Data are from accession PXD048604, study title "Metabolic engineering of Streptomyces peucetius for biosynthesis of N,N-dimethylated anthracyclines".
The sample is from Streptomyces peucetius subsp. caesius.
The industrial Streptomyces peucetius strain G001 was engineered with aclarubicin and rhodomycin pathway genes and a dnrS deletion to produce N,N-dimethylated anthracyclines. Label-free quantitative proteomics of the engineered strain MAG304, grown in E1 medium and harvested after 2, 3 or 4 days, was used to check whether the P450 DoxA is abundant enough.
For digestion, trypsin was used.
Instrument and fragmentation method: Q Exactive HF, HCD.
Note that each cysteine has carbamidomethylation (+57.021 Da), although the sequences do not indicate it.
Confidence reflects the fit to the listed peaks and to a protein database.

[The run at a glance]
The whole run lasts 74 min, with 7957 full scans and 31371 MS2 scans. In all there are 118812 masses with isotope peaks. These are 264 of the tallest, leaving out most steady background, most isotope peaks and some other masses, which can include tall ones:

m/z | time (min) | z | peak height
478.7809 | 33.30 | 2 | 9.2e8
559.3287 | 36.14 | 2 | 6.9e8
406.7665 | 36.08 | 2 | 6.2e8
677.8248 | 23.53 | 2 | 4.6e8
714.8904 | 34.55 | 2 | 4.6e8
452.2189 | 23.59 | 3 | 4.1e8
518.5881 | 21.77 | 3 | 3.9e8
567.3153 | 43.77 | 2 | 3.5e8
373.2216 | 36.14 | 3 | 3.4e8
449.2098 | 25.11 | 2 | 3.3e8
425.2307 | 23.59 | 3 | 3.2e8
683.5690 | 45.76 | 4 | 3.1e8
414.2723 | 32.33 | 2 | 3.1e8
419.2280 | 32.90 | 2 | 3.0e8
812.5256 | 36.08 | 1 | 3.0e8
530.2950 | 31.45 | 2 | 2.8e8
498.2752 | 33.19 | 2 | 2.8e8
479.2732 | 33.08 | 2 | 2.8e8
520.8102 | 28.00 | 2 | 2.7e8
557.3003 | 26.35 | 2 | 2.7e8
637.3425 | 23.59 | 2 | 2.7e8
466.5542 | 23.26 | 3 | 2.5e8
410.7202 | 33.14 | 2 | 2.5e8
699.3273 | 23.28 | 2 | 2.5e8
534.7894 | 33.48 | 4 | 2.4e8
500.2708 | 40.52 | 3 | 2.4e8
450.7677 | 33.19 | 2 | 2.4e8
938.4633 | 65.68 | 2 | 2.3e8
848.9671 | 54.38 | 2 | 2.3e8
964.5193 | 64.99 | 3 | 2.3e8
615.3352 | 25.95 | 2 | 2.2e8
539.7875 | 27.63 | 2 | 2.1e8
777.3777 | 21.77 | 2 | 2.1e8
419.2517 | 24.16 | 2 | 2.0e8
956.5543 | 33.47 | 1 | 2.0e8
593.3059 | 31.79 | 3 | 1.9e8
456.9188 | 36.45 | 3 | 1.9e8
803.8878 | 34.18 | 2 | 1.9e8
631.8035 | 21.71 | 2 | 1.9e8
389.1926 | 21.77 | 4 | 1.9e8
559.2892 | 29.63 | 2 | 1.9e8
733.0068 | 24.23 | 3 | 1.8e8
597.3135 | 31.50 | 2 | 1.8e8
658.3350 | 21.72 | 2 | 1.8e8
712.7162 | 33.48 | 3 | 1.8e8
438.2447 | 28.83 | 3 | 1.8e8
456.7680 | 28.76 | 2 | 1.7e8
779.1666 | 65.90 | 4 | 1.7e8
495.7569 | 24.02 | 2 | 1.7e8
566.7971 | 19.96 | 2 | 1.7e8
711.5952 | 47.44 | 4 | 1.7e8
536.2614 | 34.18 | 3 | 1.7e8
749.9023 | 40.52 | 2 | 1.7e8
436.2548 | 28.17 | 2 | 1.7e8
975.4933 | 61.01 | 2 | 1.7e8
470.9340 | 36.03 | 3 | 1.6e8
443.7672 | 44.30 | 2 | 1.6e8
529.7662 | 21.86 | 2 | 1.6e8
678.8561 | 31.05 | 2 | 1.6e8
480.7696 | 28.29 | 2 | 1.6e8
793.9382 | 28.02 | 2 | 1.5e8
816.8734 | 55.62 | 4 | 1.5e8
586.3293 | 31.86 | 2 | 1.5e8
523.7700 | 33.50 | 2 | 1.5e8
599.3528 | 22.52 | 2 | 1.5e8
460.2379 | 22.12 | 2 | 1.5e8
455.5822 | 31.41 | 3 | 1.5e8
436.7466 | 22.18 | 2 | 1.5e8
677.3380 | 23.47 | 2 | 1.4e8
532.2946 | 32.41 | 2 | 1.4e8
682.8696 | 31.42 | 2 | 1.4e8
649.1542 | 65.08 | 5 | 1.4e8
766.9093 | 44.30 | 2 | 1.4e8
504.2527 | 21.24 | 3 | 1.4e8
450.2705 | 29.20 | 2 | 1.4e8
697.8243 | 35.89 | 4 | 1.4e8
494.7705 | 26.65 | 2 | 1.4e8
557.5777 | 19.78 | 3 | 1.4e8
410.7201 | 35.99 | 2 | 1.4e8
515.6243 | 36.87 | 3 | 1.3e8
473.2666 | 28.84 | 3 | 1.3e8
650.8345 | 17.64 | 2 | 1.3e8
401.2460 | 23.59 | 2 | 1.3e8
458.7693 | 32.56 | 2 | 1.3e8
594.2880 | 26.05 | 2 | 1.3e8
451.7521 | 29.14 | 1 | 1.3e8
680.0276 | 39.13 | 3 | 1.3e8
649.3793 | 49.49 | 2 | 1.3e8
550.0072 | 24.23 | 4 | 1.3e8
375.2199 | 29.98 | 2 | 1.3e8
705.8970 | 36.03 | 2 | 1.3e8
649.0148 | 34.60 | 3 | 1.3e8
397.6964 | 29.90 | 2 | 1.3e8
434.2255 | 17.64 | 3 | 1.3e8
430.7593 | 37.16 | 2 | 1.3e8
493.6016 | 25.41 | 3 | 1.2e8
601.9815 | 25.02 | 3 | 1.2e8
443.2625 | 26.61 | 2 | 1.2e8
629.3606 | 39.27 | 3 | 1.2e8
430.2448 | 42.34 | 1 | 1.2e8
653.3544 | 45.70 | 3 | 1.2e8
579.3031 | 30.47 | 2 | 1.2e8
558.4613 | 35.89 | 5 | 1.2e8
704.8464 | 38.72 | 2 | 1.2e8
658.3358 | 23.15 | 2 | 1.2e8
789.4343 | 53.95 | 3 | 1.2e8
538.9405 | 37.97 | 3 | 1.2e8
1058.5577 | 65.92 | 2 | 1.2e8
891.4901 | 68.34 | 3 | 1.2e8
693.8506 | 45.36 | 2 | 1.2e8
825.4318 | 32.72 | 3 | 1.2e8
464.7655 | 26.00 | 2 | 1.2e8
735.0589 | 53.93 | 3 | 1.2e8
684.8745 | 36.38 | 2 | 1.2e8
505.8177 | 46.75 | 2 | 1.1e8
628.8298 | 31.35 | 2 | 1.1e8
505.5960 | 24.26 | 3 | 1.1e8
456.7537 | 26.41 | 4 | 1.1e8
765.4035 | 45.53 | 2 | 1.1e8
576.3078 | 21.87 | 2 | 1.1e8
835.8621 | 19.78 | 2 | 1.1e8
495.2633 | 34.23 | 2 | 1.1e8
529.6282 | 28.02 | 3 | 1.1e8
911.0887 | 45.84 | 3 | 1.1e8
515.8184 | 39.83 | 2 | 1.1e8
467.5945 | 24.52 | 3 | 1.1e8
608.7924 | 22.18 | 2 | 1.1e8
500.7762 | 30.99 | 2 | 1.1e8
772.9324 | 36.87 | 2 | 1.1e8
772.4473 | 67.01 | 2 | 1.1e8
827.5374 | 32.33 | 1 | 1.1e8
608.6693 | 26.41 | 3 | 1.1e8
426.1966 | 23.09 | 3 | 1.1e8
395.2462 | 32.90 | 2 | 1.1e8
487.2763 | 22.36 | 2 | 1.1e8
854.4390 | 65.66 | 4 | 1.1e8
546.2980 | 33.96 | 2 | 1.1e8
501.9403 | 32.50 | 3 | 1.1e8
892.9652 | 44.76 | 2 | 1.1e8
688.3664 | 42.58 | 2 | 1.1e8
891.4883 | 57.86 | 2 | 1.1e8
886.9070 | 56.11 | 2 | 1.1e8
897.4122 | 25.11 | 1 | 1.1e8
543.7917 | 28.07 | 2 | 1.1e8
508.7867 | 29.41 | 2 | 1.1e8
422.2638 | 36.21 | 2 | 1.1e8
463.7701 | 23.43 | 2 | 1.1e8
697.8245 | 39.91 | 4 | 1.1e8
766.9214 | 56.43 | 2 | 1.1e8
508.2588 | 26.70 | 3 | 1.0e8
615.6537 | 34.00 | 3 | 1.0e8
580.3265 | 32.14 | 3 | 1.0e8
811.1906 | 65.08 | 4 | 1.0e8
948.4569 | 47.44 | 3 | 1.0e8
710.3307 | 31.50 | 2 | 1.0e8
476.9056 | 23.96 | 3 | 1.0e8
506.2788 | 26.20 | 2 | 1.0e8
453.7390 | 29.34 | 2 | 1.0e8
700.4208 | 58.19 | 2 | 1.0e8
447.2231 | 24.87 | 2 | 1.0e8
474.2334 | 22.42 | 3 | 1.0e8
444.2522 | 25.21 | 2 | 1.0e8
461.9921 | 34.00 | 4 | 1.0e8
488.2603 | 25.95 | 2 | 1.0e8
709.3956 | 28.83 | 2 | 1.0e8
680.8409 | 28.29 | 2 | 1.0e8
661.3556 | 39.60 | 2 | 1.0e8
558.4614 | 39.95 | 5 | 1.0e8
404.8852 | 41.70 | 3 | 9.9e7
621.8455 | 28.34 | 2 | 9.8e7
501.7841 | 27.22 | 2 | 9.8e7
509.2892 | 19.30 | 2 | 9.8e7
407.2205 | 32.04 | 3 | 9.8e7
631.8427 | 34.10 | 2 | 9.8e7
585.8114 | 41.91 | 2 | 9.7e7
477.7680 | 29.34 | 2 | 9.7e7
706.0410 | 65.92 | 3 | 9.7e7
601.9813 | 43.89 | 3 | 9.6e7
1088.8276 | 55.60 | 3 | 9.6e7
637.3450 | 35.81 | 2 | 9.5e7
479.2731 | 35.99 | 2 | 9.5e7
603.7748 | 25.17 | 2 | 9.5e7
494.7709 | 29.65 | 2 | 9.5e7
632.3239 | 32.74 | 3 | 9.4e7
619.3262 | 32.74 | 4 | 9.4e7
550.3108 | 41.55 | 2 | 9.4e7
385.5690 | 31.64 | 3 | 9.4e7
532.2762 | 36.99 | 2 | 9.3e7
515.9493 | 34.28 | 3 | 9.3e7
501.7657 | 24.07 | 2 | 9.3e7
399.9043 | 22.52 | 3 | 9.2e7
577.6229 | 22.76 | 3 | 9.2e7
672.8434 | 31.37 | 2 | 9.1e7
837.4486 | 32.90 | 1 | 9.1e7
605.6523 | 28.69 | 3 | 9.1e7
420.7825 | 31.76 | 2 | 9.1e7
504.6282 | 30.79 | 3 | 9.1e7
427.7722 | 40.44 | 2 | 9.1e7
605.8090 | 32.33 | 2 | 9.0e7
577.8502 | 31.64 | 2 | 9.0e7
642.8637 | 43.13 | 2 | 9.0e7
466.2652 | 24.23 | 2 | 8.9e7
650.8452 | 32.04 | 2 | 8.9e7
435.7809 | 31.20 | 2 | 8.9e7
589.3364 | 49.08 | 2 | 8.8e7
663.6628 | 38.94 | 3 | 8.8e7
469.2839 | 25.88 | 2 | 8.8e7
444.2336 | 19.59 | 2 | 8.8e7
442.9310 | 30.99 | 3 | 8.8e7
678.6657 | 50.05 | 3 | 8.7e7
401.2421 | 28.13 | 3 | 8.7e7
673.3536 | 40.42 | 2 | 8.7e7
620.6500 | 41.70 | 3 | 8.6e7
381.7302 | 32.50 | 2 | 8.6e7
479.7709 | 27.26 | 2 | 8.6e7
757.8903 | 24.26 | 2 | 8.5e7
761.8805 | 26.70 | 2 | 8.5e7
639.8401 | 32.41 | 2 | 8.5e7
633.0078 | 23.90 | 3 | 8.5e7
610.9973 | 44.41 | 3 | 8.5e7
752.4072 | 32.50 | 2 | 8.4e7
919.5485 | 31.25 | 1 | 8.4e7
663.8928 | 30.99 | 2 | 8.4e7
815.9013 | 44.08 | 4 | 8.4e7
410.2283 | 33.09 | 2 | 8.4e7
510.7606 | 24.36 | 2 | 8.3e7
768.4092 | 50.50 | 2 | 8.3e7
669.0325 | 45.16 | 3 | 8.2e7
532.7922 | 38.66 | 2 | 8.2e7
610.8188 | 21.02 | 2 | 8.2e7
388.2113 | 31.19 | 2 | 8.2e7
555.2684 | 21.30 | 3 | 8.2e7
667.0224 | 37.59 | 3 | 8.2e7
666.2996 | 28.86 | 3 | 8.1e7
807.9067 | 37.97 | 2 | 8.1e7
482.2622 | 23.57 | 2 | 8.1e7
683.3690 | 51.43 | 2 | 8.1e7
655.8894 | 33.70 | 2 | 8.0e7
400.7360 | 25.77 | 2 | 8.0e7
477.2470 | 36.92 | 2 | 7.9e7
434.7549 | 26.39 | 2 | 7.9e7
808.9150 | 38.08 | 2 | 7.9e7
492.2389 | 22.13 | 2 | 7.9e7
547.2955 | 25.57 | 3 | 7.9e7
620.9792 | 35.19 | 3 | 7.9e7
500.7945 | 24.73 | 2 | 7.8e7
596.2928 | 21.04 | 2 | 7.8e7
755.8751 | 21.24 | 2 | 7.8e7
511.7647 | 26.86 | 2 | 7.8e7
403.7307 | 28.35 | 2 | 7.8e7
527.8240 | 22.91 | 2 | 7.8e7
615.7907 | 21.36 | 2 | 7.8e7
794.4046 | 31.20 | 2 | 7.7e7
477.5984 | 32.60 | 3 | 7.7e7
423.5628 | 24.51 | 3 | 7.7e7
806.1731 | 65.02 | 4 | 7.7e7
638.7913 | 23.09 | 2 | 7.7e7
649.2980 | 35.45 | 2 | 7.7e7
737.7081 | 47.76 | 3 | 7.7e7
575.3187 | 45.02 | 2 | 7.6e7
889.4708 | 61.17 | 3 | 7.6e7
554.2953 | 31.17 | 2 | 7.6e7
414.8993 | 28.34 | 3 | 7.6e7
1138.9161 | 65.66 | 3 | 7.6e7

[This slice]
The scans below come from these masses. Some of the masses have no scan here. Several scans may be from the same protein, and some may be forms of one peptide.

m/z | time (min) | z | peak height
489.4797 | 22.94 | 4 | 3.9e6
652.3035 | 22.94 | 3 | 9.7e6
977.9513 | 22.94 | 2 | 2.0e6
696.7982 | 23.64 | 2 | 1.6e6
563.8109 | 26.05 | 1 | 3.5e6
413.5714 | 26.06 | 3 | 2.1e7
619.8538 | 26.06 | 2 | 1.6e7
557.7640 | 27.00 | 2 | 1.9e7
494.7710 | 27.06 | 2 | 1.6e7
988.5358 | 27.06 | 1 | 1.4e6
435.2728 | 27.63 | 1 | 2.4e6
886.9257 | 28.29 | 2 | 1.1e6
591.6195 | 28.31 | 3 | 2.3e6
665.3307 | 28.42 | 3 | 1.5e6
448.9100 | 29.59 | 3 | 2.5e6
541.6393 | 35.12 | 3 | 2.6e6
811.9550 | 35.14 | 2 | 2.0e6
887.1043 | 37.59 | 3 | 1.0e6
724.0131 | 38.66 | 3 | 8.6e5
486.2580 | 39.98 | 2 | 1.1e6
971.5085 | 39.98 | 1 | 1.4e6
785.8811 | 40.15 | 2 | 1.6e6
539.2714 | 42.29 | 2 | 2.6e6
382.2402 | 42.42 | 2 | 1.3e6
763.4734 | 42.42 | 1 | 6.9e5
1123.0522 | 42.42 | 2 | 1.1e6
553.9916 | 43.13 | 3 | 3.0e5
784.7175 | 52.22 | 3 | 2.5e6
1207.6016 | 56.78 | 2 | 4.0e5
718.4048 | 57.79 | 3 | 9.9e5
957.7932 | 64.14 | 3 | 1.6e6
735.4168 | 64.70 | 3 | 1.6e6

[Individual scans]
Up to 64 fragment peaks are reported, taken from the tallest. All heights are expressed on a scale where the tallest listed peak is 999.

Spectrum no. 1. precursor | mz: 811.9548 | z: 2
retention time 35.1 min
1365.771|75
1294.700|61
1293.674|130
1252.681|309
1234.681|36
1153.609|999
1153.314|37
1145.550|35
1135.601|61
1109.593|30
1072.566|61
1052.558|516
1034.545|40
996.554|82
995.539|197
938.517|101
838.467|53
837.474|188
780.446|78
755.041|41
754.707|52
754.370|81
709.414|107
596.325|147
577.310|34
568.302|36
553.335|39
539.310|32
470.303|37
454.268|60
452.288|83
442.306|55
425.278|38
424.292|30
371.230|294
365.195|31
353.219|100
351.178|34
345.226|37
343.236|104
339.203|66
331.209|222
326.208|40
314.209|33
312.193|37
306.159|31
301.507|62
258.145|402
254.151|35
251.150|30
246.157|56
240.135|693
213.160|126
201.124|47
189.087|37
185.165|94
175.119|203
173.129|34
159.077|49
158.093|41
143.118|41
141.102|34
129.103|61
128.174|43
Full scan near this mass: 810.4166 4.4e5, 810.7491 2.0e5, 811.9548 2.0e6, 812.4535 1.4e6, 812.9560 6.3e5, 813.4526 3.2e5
Fragment matches: y1 (175.12); y2 (246.16); y3 (345.23); y5 (539.31); y6 (596.33); y7 (709.41); y8 (780.45); y9 (837.47); y10 (938.52); y11 (995.54); y12 (1052.56); y13 (1153.61); y13++ (577.31); y14 (1252.68); y15 (1365.77); b2 (159.08); b3 (258.15); b4 (371.23); b5 (470.30); y1-NH3 (158.09); y12-H2O (1034.55); y13-H2O (1135.60); y13-H2O++ (568.30); y14-H2O (1234.68); b3-H2O (240.14); b4-H2O (353.22); b5-H2O (452.29); b6-H2O (553.34); a4 (343.24); a5 (442.31); internal TV-CO (173.13); internal VL-CO (185.17); internal TV (201.12); internal VL (213.16); internal TVL (314.21); internal GGHV (351.18); internal LGGH (365.20)
Leading candidate: GTVLVTGGTGALGGHVAR
Confidence: very strong, 99%

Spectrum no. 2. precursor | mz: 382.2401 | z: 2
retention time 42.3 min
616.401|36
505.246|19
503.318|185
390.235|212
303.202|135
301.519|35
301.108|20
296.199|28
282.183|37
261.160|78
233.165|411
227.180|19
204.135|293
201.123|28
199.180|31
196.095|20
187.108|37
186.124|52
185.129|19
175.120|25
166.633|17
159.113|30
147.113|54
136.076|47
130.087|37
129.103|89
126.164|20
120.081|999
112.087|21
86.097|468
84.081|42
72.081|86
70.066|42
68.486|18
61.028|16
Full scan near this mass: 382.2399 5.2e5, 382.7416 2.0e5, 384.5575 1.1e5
Fragment matches: y1 (147.11); y2 (204.14); y3 (303.20); y4 (390.24); y5 (503.32); y6 (616.40); b2 (261.16); y1-H2O (129.10); y1-NH3 (130.09); y2-H2O (186.12); y2-NH3 (187.11); a2 (233.17); internal IS (201.12); immonium V (72.08); immonium K-NH3 (84.08); immonium L/I (86.10); immonium F (120.08)
Leading candidate: FLISVGK
Confidence: very strong, 99%
From: Sugar porter family MFS transporter (OGH68_26470, A0ABY6ICC7)

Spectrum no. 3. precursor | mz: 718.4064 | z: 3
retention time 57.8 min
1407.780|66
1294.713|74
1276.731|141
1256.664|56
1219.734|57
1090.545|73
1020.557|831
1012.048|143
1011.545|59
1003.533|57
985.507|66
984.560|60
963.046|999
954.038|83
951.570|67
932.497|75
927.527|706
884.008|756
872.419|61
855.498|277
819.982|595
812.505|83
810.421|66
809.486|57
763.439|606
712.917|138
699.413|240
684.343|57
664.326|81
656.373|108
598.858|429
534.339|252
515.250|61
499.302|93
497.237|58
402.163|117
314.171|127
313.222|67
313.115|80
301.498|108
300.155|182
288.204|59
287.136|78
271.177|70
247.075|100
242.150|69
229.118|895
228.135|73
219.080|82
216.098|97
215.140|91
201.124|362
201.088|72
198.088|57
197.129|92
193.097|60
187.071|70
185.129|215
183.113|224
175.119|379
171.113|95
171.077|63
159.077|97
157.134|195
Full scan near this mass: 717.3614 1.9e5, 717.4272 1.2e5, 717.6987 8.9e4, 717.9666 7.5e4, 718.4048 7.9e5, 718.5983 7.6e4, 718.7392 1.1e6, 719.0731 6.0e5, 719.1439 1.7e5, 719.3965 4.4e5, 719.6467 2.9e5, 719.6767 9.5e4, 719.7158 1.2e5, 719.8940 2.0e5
Fragment matches: y1 (175.12); y2 (288.20); y6 (699.41); y7 (812.51); y9++ (534.34); y10++ (598.86); y11++ (656.37); y12++ (712.92); y13++ (763.44); y14++ (819.98); y15++ (855.50); y16++ (884.01); y17++ (927.53); y18++ (963.05); y19++ (1020.56); b2 (229.12); b3 (300.16); b6 (515.25); y2-NH3 (271.18); y8-NH3 (951.57); y11-NH3 (1294.71); y18-H2O++ (954.04); y19-H2O++ (1011.55); y19-NH3++ (1012.05); b6-H2O (497.24); a2 (201.12); internal AL-CO (157.13); internal AS (159.08); internal AL (185.13); internal DA (187.07); internal LT-H2O (197.13); internal QS-H2O (198.09); internal LT (215.14); internal QS (216.10); internal GAL (242.15); internal ASGA (287.14)
Leading candidate: IDASGALTLDEVRIPQSVLR
Confidence: very strong, 99%
Looks chimeric with: VAGILTDAGVATVITSAATHER (3+, m/z 718.39): b2 (171.11); b3 (228.14); y6 (684.34); y8 (872.42); y9 (985.51); y12 (1256.66)

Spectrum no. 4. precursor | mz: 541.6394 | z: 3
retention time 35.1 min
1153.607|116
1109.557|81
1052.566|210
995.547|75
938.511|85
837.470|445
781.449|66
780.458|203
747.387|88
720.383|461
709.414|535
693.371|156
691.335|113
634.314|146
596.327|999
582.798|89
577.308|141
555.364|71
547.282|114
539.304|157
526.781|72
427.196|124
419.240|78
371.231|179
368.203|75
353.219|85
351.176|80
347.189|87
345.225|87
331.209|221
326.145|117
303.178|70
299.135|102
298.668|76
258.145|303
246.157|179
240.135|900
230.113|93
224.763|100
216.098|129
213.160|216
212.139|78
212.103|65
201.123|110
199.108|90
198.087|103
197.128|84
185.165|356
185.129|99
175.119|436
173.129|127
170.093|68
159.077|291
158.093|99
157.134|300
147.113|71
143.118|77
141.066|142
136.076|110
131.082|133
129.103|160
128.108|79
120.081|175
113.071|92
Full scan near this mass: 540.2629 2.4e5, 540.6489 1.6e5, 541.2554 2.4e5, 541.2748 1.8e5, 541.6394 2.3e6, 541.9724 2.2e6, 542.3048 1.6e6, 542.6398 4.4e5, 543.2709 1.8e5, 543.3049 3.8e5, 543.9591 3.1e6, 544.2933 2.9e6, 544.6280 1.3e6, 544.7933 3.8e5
Same neutral mass as scan 1, in a different charge state and at about the same time. Recurring here: scan 1's y7, y8, y9, y10, y11, y12, y13 and y13++.
Fragment matches: y1 (175.12); y2 (246.16); y3 (345.23); y5 (539.30); y6 (596.33); y6++ (298.67); y7 (709.41); y8 (780.46); y9 (837.47); y9++ (419.24); y10 (938.51); y11 (995.55); y12 (1052.57); y12++ (526.78); y13 (1153.61); y13++ (577.31); b2 (159.08); b3 (258.15); b4 (371.23); y1-NH3 (158.09); b2-H2O (141.07); b3-H2O (240.14); b4-H2O (353.22); a2 (131.08); internal AL-CO (157.13); internal TV-CO (173.13); internal AL (185.13); internal VL-CO (185.17); internal TGG-H2O (198.09); internal TV (201.12); internal TGA-H2O (212.10); internal VL (213.16); internal TGG (216.10); internal TGA (230.11); internal GGHV (351.18)
Leading candidate: GTVLVTGGTGALGGHVAR
Confidence: very strong, 99%

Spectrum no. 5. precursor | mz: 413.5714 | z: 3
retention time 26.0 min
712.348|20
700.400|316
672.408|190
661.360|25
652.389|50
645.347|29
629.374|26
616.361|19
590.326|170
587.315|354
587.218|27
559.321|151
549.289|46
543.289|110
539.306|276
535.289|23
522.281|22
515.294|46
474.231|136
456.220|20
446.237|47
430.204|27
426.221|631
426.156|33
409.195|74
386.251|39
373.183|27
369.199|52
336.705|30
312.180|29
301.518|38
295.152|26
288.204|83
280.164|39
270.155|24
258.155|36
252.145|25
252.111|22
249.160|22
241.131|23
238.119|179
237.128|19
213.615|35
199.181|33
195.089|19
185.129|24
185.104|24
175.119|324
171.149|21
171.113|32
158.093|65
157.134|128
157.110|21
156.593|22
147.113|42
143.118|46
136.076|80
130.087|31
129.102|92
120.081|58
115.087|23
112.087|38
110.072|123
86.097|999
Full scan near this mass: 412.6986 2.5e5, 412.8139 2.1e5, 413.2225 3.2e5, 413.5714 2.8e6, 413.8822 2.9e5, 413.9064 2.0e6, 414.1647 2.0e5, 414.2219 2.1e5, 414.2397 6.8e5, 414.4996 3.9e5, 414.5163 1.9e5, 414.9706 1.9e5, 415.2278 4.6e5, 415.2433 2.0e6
Fragment matches: y1 (175.12); y2 (312.18); y2++ (156.59); y3 (369.20); y3++ (185.10); y4 (426.22); y4++ (213.62); y5 (539.31); y5++ (270.16); y6 (652.39); b2 (258.16); b3 (373.18); b4 (474.23); b5 (587.32); b6 (700.40); y1-H2O (157.11); y1-NH3 (158.09); y2-NH3 (295.15); y4-NH3 (409.20); y5-NH3 (522.28); b2-NH3 (241.13); b4-H2O (456.22); a4 (446.24); a5 (559.32); a6 (672.41); internal IG-CO (143.12); internal IG (171.11); internal GH (195.09); internal GGH (252.11); immonium L/I (86.10); immonium H (110.07); immonium R-NH3 (112.09)
Leading candidate: TRDTLLIGGHR
Confidence: very strong, 99%

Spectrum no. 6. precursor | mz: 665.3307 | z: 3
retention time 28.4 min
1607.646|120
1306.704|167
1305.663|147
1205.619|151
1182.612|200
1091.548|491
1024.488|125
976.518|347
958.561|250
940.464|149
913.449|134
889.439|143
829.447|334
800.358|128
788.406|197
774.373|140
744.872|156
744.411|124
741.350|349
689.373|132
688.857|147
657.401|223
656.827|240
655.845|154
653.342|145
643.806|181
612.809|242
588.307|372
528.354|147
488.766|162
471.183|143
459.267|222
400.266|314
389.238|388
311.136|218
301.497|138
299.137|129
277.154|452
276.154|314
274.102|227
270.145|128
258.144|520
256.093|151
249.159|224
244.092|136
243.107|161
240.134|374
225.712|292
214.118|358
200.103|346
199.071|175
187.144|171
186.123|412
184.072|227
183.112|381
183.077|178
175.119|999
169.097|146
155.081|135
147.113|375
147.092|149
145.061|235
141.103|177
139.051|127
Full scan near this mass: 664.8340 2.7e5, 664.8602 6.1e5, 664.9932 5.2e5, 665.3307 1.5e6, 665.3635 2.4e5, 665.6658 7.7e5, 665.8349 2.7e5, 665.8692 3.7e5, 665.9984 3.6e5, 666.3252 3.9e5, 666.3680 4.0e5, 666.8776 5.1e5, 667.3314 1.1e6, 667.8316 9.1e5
Fragment matches: y1 (175.12); y3 (400.27); y4 (528.35); y5 (657.40); y7 (829.45); y8 (976.52); y8++ (488.77); y9 (1091.55); y11 (1305.66); y11++ (653.34); y12++ (688.86); y14++ (788.41); b2 (145.06); b3-H2O (184.07); b6-H2O (471.18); internal GSE-H2O (256.09); internal GSE (274.10)
Leading candidate: GSGSEAQATIDFGDEKPKR with an M+1 precursor
Confidence: very strong, 99%
From: ATP-dependent DNA helicase (pcrA, A0ABY6IAN3)

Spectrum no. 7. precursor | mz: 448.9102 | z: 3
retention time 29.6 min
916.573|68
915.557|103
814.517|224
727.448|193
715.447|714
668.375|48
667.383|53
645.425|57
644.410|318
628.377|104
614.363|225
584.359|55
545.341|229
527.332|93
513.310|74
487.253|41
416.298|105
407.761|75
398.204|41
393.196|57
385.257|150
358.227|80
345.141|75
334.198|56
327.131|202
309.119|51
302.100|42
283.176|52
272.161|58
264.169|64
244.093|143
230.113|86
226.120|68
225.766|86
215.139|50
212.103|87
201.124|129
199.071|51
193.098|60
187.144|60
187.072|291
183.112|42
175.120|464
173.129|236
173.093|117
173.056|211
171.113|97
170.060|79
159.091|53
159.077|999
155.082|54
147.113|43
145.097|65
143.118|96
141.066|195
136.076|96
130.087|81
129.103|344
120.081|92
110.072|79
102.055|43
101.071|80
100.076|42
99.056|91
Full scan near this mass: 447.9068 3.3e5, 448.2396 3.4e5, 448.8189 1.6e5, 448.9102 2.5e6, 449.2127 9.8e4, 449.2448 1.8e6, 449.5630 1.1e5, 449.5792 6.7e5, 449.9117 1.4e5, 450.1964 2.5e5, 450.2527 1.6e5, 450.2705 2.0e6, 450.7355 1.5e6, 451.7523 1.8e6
Fragment matches: y1 (175.12); y3 (416.30); y4 (545.34); y5 (644.41); y6 (715.45); y6++ (358.23); y7 (814.52); y7++ (407.76); y8 (915.56); b2 (187.07); b3 (302.10); y4-H2O (527.33); y4-H2O++ (264.17); y10-H2O++ (513.31); a2 (159.08); internal VA-CO (143.12); internal AT-CO (145.10); internal AT-H2O (155.08); internal VA (171.11); internal DG (173.06); internal AT (173.09); internal TV-CO (173.13); internal TV-H2O (183.11); internal TV (201.12); internal GAT-H2O (212.10); internal GAT (230.11); internal ADG (244.09); internal ATV (272.16); internal DGAT (345.14); immonium E (102.06)
Leading candidate: DADGATVAVEIKR
Confidence: very strong, 99%

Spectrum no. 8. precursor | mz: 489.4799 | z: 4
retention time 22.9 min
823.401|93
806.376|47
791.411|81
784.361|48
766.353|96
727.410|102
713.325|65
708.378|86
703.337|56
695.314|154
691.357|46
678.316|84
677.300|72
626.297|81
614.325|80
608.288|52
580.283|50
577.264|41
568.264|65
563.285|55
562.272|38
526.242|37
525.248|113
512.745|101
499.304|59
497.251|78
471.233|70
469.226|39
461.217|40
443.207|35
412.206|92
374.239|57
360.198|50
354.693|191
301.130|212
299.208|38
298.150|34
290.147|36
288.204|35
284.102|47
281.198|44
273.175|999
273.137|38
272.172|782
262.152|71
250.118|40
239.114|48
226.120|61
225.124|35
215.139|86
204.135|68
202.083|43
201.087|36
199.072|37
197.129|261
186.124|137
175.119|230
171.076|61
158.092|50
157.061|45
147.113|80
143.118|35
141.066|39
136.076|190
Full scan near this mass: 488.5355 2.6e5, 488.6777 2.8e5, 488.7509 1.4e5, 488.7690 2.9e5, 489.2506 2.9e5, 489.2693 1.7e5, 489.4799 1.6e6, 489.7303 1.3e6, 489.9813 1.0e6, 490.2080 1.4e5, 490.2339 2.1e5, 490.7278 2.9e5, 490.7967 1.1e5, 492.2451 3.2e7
Fragment matches: y1 (147.11); y6 (708.38); y6++ (354.69); y7 (823.40); y7++ (412.21); y8++ (469.23); y9++ (512.75); y10++ (577.26); y6-NH3 (691.36); y7-NH3 (806.38); y10-H2O++ (568.26); y14-H2O++ (766.35); b2-H2O (225.12); b4-H2O (525.25); b5-H2O (626.30); b6-H2O (713.33); b7-H2O (784.36); a2 (215.14); immonium Y (136.08)
Leading candidate: ELYHTSAESNN(+0.98)GRFSNK
Confidence: strong, 90%

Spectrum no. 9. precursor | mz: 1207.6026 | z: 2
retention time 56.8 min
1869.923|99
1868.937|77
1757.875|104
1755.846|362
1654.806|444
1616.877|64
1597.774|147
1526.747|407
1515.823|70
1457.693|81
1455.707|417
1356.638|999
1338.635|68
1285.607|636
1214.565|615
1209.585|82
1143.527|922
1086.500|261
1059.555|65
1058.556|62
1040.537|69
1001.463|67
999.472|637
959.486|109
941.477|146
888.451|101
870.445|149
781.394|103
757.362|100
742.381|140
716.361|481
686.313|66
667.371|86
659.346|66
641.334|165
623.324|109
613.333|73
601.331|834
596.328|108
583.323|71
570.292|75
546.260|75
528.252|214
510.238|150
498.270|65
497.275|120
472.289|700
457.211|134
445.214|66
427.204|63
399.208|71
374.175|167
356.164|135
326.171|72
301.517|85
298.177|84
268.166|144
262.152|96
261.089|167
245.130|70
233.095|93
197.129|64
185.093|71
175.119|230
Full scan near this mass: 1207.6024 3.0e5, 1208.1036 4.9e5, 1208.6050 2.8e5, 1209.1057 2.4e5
Fragment matches: y1 (175.12); y2 (262.15); y4 (472.29); y5 (601.33); y6 (716.36); y9 (999.47); y10 (1086.50); y11 (1143.53); y12 (1214.57); y13 (1285.61); y14 (1356.64); y15 (1455.71); y16 (1526.75); y17 (1597.77); y18 (1654.81); y19 (1755.85); y20 (1868.94); b2 (261.09); b3 (374.18); b4 (445.21); b5 (546.26); b6 (659.35); b9 (888.45); b10 (959.49); b11 (1058.56); y5-H2O (583.32); y14-H2O (1338.64); b3-H2O (356.16); b4-H2O (427.20); b5-H2O (528.25); b6-H2O (641.33); b7-H2O (742.38); b9-H2O (870.45); b10-H2O (941.48); b11-H2O (1040.54); a2 (233.10); internal SP (185.09); internal ML (245.13); internal PIS (298.18); b11 isotope (1059.56)
Leading candidate: EMLATLTGAAVAAAGSPADDEPISR
Confidence: very strong, 99%

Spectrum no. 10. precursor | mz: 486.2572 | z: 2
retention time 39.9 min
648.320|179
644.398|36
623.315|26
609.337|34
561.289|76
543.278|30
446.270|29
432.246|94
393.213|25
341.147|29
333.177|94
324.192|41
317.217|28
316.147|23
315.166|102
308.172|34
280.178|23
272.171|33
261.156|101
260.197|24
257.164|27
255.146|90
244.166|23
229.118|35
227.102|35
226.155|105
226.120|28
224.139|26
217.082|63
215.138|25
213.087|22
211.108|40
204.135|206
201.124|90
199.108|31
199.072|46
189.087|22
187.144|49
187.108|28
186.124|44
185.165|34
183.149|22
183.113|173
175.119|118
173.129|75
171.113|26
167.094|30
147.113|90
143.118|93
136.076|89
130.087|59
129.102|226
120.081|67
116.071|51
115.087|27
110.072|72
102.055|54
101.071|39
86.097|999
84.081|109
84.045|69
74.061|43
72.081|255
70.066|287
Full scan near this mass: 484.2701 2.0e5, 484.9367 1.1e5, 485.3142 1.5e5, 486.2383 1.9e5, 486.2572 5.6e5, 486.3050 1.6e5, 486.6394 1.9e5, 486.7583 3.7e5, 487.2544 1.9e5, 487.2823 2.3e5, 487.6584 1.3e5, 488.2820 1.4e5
Fragment matches: y1 (147.11); y2 (204.14); y3 (333.18); y4 (432.25); y5 (561.29); y6 (648.32); b2 (211.11); b3 (324.19); y1-H2O (129.10); y1-NH3 (130.09); y2-H2O (186.12); y2-NH3 (187.11); y3-H2O (315.17); y3-NH3 (316.15); y5-H2O (543.28); b4-H2O (393.21); a1 (84.05); a2 (183.11); internal LS-CO (173.13); internal SE-CO (189.09); internal SE-H2O (199.07); internal LS (201.12); internal SE (217.08); internal EV (229.12); immonium V (72.08); immonium K-NH3 (84.08); immonium L/I (86.10); immonium Q (101.07); immonium E (102.06)
Leading candidate: (-17.03)-QVLSEVEGK
Confidence: very strong, 99%
From: Sugar porter family MFS transporter (OGH68_26470, A0ABY6ICC7)

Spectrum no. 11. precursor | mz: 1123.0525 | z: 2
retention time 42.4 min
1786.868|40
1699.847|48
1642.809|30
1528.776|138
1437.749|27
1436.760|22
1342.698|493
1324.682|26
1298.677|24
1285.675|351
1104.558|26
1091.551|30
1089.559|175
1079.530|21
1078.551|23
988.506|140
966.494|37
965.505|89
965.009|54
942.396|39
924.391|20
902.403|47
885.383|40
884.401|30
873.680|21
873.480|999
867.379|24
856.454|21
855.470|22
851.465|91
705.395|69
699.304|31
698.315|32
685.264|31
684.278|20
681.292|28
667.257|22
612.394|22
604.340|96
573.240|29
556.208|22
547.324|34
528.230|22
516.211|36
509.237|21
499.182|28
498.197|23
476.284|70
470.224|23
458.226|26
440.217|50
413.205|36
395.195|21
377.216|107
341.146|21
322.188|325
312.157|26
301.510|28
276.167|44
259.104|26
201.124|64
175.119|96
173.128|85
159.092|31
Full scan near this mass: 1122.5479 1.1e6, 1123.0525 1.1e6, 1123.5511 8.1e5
Fragment matches: y1 (175.12); y2 (276.17); y3 (377.22); y4 (476.28); y5 (547.32); y6 (604.34); y7 (705.40); y9 (873.48); y10 (988.51); y11 (1089.56); y13 (1285.68); y14 (1342.70); y15 (1528.78); y16 (1642.81); y17 (1699.85); y18 (1786.87); b2 (201.12); b5 (458.23); b9 (902.40); y9-H2O (855.47); y9-NH3 (856.45); y14-H2O (1324.68); b3-H2O (312.16); b5-H2O (440.22); b8-H2O (698.32); b8-NH3 (699.30); b9-H2O (884.40); b9-NH3 (885.38); b10-NH3 (942.40); a2 (173.13); internal SGN (259.10); internal PVTD (413.21); immonium W (159.09)
Leading candidate: TVEGASGNWGPVTDPATGAVTTR with an M+1 precursor
Confidence: very strong, 99%
From: methylmalonate-semialdehyde dehydrogenase (CoA acylating) (mmsA, A0ABY6I621)

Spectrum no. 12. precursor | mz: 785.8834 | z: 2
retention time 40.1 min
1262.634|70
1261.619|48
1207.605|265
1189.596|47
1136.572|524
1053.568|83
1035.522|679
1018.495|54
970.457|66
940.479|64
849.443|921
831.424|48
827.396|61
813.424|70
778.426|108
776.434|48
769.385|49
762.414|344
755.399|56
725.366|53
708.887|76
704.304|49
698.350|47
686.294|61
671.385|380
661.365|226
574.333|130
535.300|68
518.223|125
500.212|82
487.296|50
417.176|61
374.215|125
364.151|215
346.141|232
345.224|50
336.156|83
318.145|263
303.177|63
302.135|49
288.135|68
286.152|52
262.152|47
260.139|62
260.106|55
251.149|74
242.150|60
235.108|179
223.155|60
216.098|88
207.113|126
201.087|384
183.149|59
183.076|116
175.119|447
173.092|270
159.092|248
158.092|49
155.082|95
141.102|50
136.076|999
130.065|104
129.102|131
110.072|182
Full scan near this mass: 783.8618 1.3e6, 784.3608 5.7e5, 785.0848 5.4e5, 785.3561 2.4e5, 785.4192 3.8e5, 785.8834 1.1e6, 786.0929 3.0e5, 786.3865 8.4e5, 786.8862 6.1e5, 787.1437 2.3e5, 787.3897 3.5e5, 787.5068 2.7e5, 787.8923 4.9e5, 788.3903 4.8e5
Fragment matches: y1 (175.12); y2 (303.18); y3 (374.22); y4 (487.30); y5 (574.33); y6 (661.37); y7 (762.41); y8 (849.44); y9 (1035.52); y10 (1136.57); y11 (1207.61); b2 (201.09); b3 (364.15); y1-NH3 (158.09); y2-NH3 (286.15); y8-H2O (831.42); y9-NH3 (1018.50); y11-H2O (1189.60); b2-H2O (183.08); b3-H2O (346.14); b4-H2O (417.18); b5-H2O (518.22); b6-H2O (704.30); a2 (173.09); a3 (336.16); internal AY-CO (207.11); internal AY (235.11); internal TW-CO (260.14); internal TW (288.14); immonium Y (136.08); immonium W (159.09)
Leading candidate: EAYATWSTSSLAQR
Confidence: very strong, 99%
From: methylmalonate-semialdehyde dehydrogenase (CoA acylating) (mmsA, A0ABY6I621)

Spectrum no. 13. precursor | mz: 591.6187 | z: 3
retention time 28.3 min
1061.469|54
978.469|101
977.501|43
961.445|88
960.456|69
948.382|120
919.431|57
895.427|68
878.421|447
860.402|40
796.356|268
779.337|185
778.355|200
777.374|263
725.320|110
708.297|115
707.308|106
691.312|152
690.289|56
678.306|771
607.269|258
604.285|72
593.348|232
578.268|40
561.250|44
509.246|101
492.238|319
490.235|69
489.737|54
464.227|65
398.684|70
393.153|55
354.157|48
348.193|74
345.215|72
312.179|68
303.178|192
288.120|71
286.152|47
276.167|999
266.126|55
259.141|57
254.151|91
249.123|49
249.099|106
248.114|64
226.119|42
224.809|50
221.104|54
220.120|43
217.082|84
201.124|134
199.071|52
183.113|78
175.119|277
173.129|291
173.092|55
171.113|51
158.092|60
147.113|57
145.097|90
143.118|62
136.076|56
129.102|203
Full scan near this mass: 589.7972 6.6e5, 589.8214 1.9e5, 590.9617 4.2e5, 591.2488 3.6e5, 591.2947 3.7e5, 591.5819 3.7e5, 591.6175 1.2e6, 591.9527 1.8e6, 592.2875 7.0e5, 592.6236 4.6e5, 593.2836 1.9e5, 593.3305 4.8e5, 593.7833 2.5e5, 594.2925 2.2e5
Fragment matches: y1 (175.12); y2 (276.17); y4 (492.24); y5 (607.27); y6 (678.31); y7 (777.37); y8 (878.42); b2 (266.13); b5 (509.25); b7 (725.32); b8 (796.36); b8++ (398.68); b9 (895.43); y1-NH3 (158.09); y2-NH3 (259.14); y8-H2O (860.40); y9-NH3 (960.46); b2-H2O (248.11); b2-NH3 (249.10); b4-NH3 (393.15); b6-H2O (578.27); b7-H2O (707.31); b7-NH3 (708.30); b7-H2O++ (354.16); b8-H2O (778.36); b8-NH3 (779.34); b10-H2O (978.47); b10-H2O++ (489.74); internal AV-CO (143.12); internal AV (171.11); internal VT-CO (173.13); internal VT-H2O (183.11); internal SE-H2O (199.07); internal VT (201.12); internal SE (217.08); internal SEA (288.12)
Leading candidate: QHSGVSEAVTVADTDTR
Confidence: very strong, 99%

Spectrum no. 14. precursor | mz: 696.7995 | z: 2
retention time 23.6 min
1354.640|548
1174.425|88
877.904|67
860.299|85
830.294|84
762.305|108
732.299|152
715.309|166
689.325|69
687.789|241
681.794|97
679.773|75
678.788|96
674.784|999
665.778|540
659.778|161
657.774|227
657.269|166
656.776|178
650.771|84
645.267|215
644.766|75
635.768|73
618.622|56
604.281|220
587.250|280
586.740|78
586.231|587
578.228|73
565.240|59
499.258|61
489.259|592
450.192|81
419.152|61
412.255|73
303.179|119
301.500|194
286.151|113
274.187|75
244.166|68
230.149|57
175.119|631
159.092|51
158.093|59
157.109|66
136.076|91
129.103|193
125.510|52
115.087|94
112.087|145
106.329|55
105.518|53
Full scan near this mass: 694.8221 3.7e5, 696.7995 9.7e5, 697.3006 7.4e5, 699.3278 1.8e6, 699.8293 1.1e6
Fragment matches: none
Leading candidate: none found

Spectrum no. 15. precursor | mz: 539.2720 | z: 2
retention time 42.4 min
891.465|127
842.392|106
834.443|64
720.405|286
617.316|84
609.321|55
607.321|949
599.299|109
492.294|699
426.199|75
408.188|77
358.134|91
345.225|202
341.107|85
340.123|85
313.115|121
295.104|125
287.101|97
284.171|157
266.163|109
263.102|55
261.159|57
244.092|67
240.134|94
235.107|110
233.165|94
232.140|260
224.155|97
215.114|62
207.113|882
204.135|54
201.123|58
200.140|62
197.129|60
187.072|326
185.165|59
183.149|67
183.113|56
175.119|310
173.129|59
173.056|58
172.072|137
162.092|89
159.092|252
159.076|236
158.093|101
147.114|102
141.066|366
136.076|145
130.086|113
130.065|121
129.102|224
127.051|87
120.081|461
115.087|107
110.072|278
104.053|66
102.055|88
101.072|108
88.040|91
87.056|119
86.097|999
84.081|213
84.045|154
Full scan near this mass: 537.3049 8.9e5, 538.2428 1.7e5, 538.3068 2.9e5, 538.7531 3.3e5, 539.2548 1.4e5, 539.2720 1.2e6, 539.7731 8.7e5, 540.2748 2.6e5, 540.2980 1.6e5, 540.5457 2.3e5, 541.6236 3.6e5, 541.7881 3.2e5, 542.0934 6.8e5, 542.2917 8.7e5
Fragment matches: y1 (175.12); y2 (232.14); y3 (345.23); y4 (492.29); y5 (607.32); y6 (720.41); y7 (834.44); y8 (891.47); b2 (187.07); b3 (244.09); b4 (358.13); y1-NH3 (158.09); y2-NH3 (215.11); b4-H2O (340.12); b4-NH3 (341.11); a2 (159.08); internal GN (172.07); internal DG (173.06); internal FL-CO (233.17); internal DF-CO (235.11); internal FL (261.16); internal DF (263.10); internal DGN (287.10); immonium L/I (86.10); immonium N (87.06); immonium D (88.04); immonium F (120.08)
Leading candidate: ADGNIDFLGR
Confidence: very strong, 99%

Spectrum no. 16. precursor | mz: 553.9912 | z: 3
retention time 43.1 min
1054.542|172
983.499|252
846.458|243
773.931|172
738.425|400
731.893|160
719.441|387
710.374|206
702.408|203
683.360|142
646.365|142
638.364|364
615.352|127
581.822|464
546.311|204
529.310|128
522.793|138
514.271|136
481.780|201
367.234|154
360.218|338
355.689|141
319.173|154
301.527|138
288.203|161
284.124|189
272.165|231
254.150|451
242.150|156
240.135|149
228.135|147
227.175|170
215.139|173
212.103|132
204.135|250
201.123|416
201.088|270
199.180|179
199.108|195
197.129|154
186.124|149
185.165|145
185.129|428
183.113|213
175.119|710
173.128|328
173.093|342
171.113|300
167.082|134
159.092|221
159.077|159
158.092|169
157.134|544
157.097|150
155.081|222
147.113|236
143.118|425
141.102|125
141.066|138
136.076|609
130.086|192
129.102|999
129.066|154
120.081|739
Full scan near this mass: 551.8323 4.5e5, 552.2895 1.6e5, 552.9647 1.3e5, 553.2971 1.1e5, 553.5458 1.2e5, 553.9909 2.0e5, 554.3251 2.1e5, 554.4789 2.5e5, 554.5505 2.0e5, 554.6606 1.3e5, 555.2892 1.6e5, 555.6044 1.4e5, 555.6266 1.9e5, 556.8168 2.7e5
Fragment matches: y1 (175.12); y6 (719.44); y6++ (360.22); y9++ (481.78); y10++ (546.31); y11++ (581.82); y12++ (638.36); y14++ (738.43); y15++ (773.93); b2 (185.13); b3 (272.17); y1-NH3 (158.09); y6-NH3 (702.41); b3-H2O (254.15); b4-H2O (367.23); a2 (157.13)
Leading candidate: LASLLAEATAPPPRPR
Confidence: very strong, 99%
From: Alternative ribosome rescue aminoacyl-tRNA hydrolase ArfB (arfB, A0ABY6I7G2)

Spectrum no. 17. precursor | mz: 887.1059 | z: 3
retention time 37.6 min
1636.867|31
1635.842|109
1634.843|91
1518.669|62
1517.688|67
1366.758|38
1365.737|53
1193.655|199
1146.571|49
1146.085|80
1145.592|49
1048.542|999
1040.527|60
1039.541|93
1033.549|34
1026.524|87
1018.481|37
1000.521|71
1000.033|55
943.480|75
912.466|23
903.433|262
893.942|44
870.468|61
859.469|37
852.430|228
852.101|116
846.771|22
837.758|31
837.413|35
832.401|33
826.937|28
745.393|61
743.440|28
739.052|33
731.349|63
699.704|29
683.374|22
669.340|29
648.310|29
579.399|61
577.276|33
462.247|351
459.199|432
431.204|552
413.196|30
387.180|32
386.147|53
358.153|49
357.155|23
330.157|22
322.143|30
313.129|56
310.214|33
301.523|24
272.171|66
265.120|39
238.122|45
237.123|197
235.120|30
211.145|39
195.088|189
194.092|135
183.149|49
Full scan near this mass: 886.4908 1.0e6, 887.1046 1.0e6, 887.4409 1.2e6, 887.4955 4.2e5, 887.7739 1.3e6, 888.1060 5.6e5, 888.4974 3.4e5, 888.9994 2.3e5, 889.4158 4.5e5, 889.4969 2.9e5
Fragment matches: none
Leading candidate: no confident match

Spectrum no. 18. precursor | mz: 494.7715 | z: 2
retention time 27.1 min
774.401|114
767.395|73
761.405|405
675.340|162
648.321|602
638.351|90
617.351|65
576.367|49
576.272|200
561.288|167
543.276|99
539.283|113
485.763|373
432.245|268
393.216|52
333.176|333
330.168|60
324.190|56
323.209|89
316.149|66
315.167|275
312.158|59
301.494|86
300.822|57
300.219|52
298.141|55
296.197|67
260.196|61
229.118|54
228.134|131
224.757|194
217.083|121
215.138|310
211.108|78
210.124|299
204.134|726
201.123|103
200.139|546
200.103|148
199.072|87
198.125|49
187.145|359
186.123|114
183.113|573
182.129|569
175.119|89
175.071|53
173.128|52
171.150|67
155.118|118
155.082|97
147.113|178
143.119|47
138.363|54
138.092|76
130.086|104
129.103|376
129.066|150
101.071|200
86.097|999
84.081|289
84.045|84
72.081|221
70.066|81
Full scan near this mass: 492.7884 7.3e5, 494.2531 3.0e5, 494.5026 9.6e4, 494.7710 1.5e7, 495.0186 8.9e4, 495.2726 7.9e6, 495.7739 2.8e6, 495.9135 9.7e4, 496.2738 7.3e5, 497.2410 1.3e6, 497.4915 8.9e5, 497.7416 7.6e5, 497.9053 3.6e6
Compared with scan 10, the neutral mass is about 17.03 Da heavier. Recurring here: that scan's y1, y2, y3, y4, y5 and y6. Shifted by that mass: that scan's b2 to 228.13.
Fragment matches: y1 (147.11); y2 (204.13); y3 (333.18); y4 (432.25); y5 (561.29); y6 (648.32); y7 (761.41); b2 (228.13); y1-H2O (129.10); y1-NH3 (130.09); y2-H2O (186.12); y3-H2O (315.17); y3-NH3 (316.15); y5-H2O (543.28); b2-H2O (210.12); b2-NH3 (211.11); b3-H2O (323.21); b3-NH3 (324.19); b5-H2O (539.28); b6-H2O (638.35); b7-H2O (767.40); a1 (101.07); a2 (200.14); parent-H2O++ (485.76); internal LS-CO (173.13); internal LS-H2O (183.11); internal SE-H2O (199.07); internal LS (201.12); internal SE (217.08); internal EV (229.12); internal LSE-H2O (312.16); internal LSE (330.17); immonium V (72.08); immonium E-H2O (84.05); immonium K-NH3 (84.08); immonium L/I (86.10)
Leading candidate: QVLSEVEGK
Confidence: very strong, 99%
From: Sugar porter family MFS transporter (OGH68_26470, A0ABY6ICC7)

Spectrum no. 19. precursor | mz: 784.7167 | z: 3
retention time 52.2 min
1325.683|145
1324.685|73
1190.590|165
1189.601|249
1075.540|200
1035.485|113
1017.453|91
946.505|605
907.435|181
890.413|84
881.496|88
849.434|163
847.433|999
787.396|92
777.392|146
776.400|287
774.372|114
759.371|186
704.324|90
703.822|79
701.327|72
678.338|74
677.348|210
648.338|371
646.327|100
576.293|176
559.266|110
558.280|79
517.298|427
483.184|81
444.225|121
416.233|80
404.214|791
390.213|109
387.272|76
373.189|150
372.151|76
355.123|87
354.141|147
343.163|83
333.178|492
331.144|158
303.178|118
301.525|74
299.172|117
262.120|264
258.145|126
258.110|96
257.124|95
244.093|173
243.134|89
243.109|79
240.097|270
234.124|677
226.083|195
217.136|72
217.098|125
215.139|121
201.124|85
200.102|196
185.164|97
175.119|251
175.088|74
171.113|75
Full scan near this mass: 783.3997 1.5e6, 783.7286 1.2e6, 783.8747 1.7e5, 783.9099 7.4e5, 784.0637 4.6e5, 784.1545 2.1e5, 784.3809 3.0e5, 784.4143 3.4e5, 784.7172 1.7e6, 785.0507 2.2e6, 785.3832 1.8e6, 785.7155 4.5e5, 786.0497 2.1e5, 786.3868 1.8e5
Fragment matches: y3 (333.18); y4 (404.21); y5 (517.30); y6 (648.34); y7 (776.40); y8 (847.43); y9 (946.51); y10 (1075.54); y11 (1189.60); b2 (262.12); b3 (390.21); b4 (576.29); b5 (677.35); b7 (907.44); b8 (1035.49); b11++ (703.82); y2-H2O (258.15); y7-NH3 (759.37); b3-NH3 (373.19); b4-H2O (558.28); b4-NH3 (559.27); b7-NH3 (890.41); a2 (234.12); internal VA (171.11); internal AQ (200.10); internal NE-H2O (226.08); internal EQ-H2O (240.10); internal QN (243.11); internal NE (244.09); internal QQ (257.12); internal EQ (258.11); internal VAQ (299.17); internal AQM (331.14); internal NEV (343.16); internal QNE-H2O (354.14); internal QNE (372.15); internal KWT (416.23); internal AQMI (444.23); b11++ isotope (704.32)
Leading candidate: NFKWTTEQQNEVAQMIAGEK
Confidence: very strong, 99%

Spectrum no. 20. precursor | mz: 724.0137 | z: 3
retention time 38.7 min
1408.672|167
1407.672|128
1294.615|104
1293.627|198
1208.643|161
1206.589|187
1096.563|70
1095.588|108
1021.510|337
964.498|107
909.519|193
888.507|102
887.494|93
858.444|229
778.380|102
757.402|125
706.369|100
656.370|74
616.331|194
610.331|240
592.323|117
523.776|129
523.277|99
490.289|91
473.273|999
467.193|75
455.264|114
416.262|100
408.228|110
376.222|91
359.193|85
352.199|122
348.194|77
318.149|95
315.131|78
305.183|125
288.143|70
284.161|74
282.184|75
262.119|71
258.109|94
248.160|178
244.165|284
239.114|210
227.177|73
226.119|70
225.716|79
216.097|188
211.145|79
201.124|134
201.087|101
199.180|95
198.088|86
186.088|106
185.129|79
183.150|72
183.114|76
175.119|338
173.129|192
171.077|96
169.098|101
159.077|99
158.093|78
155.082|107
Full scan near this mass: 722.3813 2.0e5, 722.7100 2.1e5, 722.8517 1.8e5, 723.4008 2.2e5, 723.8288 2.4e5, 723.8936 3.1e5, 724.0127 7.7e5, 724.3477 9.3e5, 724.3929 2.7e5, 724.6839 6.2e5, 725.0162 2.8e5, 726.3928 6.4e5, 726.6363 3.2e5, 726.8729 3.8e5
Fragment matches: y2 (248.16); y3 (305.18); y4 (376.22); y5 (473.27); y6 (610.33); y7 (757.40); y8 (858.44); y9 (1021.51); y11 (1206.59); y12 (1293.63); y13 (1407.67); b2 (201.12); b4 (359.19); y5-H2O (455.26); y6-H2O (592.32); b2-H2O (183.11); b3-H2O (284.16); a2 (173.13); internal GQ-CO (158.09); internal TG (159.08); internal PA (169.10); internal GQ (186.09); internal TGG-H2O (198.09); internal AE (201.09); internal TGG (216.10); internal PAG (226.12); internal GAE (258.11); internal FN (262.12); internal GGAE (315.13); y13 isotope (1408.67)
Leading candidate: LSTGGAEFNSGQYTFHPAGTK
Confidence: very strong, 99%
Looks chimeric with: THLGEPLPADLGAR (2+, m/z 723.89): y1 (175.12); b2 (239.11); b3 (352.20); y4 (416.26); y9 (909.52); y11 (1095.59)

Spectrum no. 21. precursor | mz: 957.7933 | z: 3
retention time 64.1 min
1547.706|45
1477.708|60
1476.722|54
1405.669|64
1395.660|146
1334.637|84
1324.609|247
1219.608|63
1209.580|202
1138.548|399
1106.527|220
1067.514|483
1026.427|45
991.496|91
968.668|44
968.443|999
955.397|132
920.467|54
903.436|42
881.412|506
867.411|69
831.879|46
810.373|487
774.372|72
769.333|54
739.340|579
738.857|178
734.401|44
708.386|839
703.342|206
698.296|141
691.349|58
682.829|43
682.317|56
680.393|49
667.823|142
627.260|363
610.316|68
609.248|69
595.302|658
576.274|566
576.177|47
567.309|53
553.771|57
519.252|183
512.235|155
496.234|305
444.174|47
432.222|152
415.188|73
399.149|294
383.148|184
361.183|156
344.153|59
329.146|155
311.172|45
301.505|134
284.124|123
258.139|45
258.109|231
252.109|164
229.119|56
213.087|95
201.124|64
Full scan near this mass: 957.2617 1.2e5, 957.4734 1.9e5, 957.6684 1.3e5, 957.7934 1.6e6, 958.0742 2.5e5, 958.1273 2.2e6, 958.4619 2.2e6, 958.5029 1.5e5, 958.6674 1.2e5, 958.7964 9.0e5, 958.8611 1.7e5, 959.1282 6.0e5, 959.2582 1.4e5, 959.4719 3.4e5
Fragment matches: y3 (361.18); y4 (432.22); y5 (519.25); y6 (576.27); y7 (739.34); y8 (810.37); y9 (881.41); y10 (968.44); y11 (1067.51); y12 (1138.55); y13 (1209.58); y14 (1324.61); y15 (1395.66); b2 (252.11); b3 (383.15); b4 (496.23); b5 (595.30); b6 (708.39); b8 (920.47); b9 (991.50); b10 (1106.53); b10++ (553.77); b11 (1219.61); b11++ (610.32); b12 (1334.64); b12++ (667.82); b13 (1405.67); b13++ (703.34); b14 (1476.72); b14++ (738.86); b15++ (774.37); b17++ (867.41); y3-NH3 (344.15); y4-NH3 (415.19); b8-NH3 (903.44); a5 (567.31); a6 (680.39); internal DL-CO (201.12); internal PD (213.09); internal DL (229.12); internal DAA (258.11); internal PDA (284.12); internal DAAA (329.15); internal PDAD (399.15); internal PDADL (512.24); internal PDADLD (627.26)
Leading candidate: NHMLVLPDADLDAAADAAVSAAYGSAGER
Confidence: very strong, 99%
From: methylmalonate-semialdehyde dehydrogenase (CoA acylating) (mmsA, A0ABY6I621)

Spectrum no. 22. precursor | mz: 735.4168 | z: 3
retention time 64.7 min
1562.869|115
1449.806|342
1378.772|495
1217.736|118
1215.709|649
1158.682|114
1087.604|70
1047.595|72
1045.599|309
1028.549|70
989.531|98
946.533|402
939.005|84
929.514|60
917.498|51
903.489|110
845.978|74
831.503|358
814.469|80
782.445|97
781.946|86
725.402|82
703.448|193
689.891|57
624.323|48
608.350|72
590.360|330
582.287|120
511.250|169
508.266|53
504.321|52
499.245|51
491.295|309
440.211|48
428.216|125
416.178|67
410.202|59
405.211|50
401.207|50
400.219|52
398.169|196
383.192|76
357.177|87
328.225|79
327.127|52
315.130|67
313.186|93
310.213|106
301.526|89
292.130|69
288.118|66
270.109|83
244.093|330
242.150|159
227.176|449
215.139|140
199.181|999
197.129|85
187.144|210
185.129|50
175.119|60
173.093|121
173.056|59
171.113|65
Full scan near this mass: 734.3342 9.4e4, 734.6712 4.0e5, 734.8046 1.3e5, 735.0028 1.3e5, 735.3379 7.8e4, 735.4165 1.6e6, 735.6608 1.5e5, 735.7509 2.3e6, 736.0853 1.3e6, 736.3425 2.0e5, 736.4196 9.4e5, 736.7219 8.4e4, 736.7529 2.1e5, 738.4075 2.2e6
Fragment matches: y4 (491.30); y5 (590.36); y6 (703.45); y7 (831.50); y8 (946.53); y9 (1045.60); y10 (1158.68); y11 (1215.71); y11++ (608.35); y12 (1378.77); y12++ (689.89); y13 (1449.81); y13++ (725.40); y14 (1562.87); y14++ (781.95); y16++ (845.98); y17++ (903.49); y18++ (939.01); b2 (227.18); b3 (328.23); b10 (989.53); y7-NH3 (814.47); y8-NH3 (929.51); b3-H2O (310.21); b11-H2O (1028.55); a2 (199.18); internal GL (171.11); internal DG (173.06); internal TA (173.09); internal AL (185.13); internal LT-CO (187.14); internal LT-H2O (197.13); internal LT (215.14); internal QI (242.15); internal DQ (244.09); internal TAD-H2O (270.11); internal TAD (288.12); internal AYG (292.13); internal GALA (313.19); internal ADGA (315.13); internal DQI (357.18); internal LAYG (405.21); y14++ isotope (782.45)
Leading candidate: ILTADGALAYGLVDQIVSTRK
Confidence: very strong, 99%

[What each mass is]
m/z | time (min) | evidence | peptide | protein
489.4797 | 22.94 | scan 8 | ELYHTSAESNN(+0.98)GRFSNK | -
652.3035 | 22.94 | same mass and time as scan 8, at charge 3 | ELYHTSAESNN(+0.98)GRFSNK | -
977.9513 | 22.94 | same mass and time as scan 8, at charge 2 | ELYHTSAESNN(+0.98)GRFSNK | -
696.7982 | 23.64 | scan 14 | not assigned | -
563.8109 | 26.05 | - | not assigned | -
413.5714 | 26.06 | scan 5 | TRDTLLIGGHR | -
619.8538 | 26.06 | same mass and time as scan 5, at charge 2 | TRDTLLIGGHR | -
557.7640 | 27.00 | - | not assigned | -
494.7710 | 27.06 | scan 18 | QVLSEVEGK | Sugar porter family MFS transporter (A0ABY6ICC7)
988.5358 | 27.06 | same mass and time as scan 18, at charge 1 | QVLSEVEGK | Sugar porter family MFS transporter (A0ABY6ICC7)
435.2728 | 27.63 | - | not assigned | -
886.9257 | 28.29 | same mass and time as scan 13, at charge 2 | QHSGVSEAVTVADTDTR | -
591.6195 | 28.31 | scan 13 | QHSGVSEAVTVADTDTR | -
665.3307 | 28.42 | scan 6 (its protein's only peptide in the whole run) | GSGSEAQATIDFGDEKPKR with an M+1 precursor | pcrA (rests on one peptide)
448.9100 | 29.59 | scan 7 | DADGATVAVEIKR | -
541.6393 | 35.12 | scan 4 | GTVLVTGGTGALGGHVAR | -
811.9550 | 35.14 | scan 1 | GTVLVTGGTGALGGHVAR | -
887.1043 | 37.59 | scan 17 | not assigned | -
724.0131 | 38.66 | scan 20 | LSTGGAEFNSGQYTFHPAGTK | -
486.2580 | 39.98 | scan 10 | (-17.03)-QVLSEVEGK | Sugar porter family MFS transporter (A0ABY6ICC7)
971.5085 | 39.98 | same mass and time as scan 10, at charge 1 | (-17.03)-QVLSEVEGK | Sugar porter family MFS transporter (A0ABY6ICC7)
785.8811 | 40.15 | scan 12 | EAYATWSTSSLAQR | mmsA
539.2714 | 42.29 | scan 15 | ADGNIDFLGR | -
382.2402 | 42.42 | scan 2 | FLISVGK | Sugar porter family MFS transporter (A0ABY6ICC7)
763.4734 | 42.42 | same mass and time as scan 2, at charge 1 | FLISVGK | Sugar porter family MFS transporter (A0ABY6ICC7)
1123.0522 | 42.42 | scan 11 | TVEGASGNWGPVTDPATGAVTTR with an M+1 precursor | mmsA
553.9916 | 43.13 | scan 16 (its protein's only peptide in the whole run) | LASLLAEATAPPPRPR | arfB (rests on one peptide)
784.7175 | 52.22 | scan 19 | NFKWTTEQQNEVAQMIAGEK | -
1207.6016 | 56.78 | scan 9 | EMLATLTGAAVAAAGSPADDEPISR | -
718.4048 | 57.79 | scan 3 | IDASGALTLDEVRIPQSVLR | -
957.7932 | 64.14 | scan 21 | NHMLVLPDADLDAAADAAVSAAYGSAGER | mmsA
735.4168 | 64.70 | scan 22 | ILTADGALAYGLVDQIVSTRK | -

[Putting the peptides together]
- Scans 2, 10 and 18: 2 peptides of Sugar porter family MFS transporter (OGH68_26470, A0ABY6ICC7). These scans cover residues 218-224 and 230-238 of its 473 residues.
- Scans 11, 12 and 21: 3 peptides of methylmalonate-semialdehyde dehydrogenase (CoA acylating) (mmsA, A0ABY6I621). These scans cover residues 13-35, 53-66 and 253-281 of its 500 residues.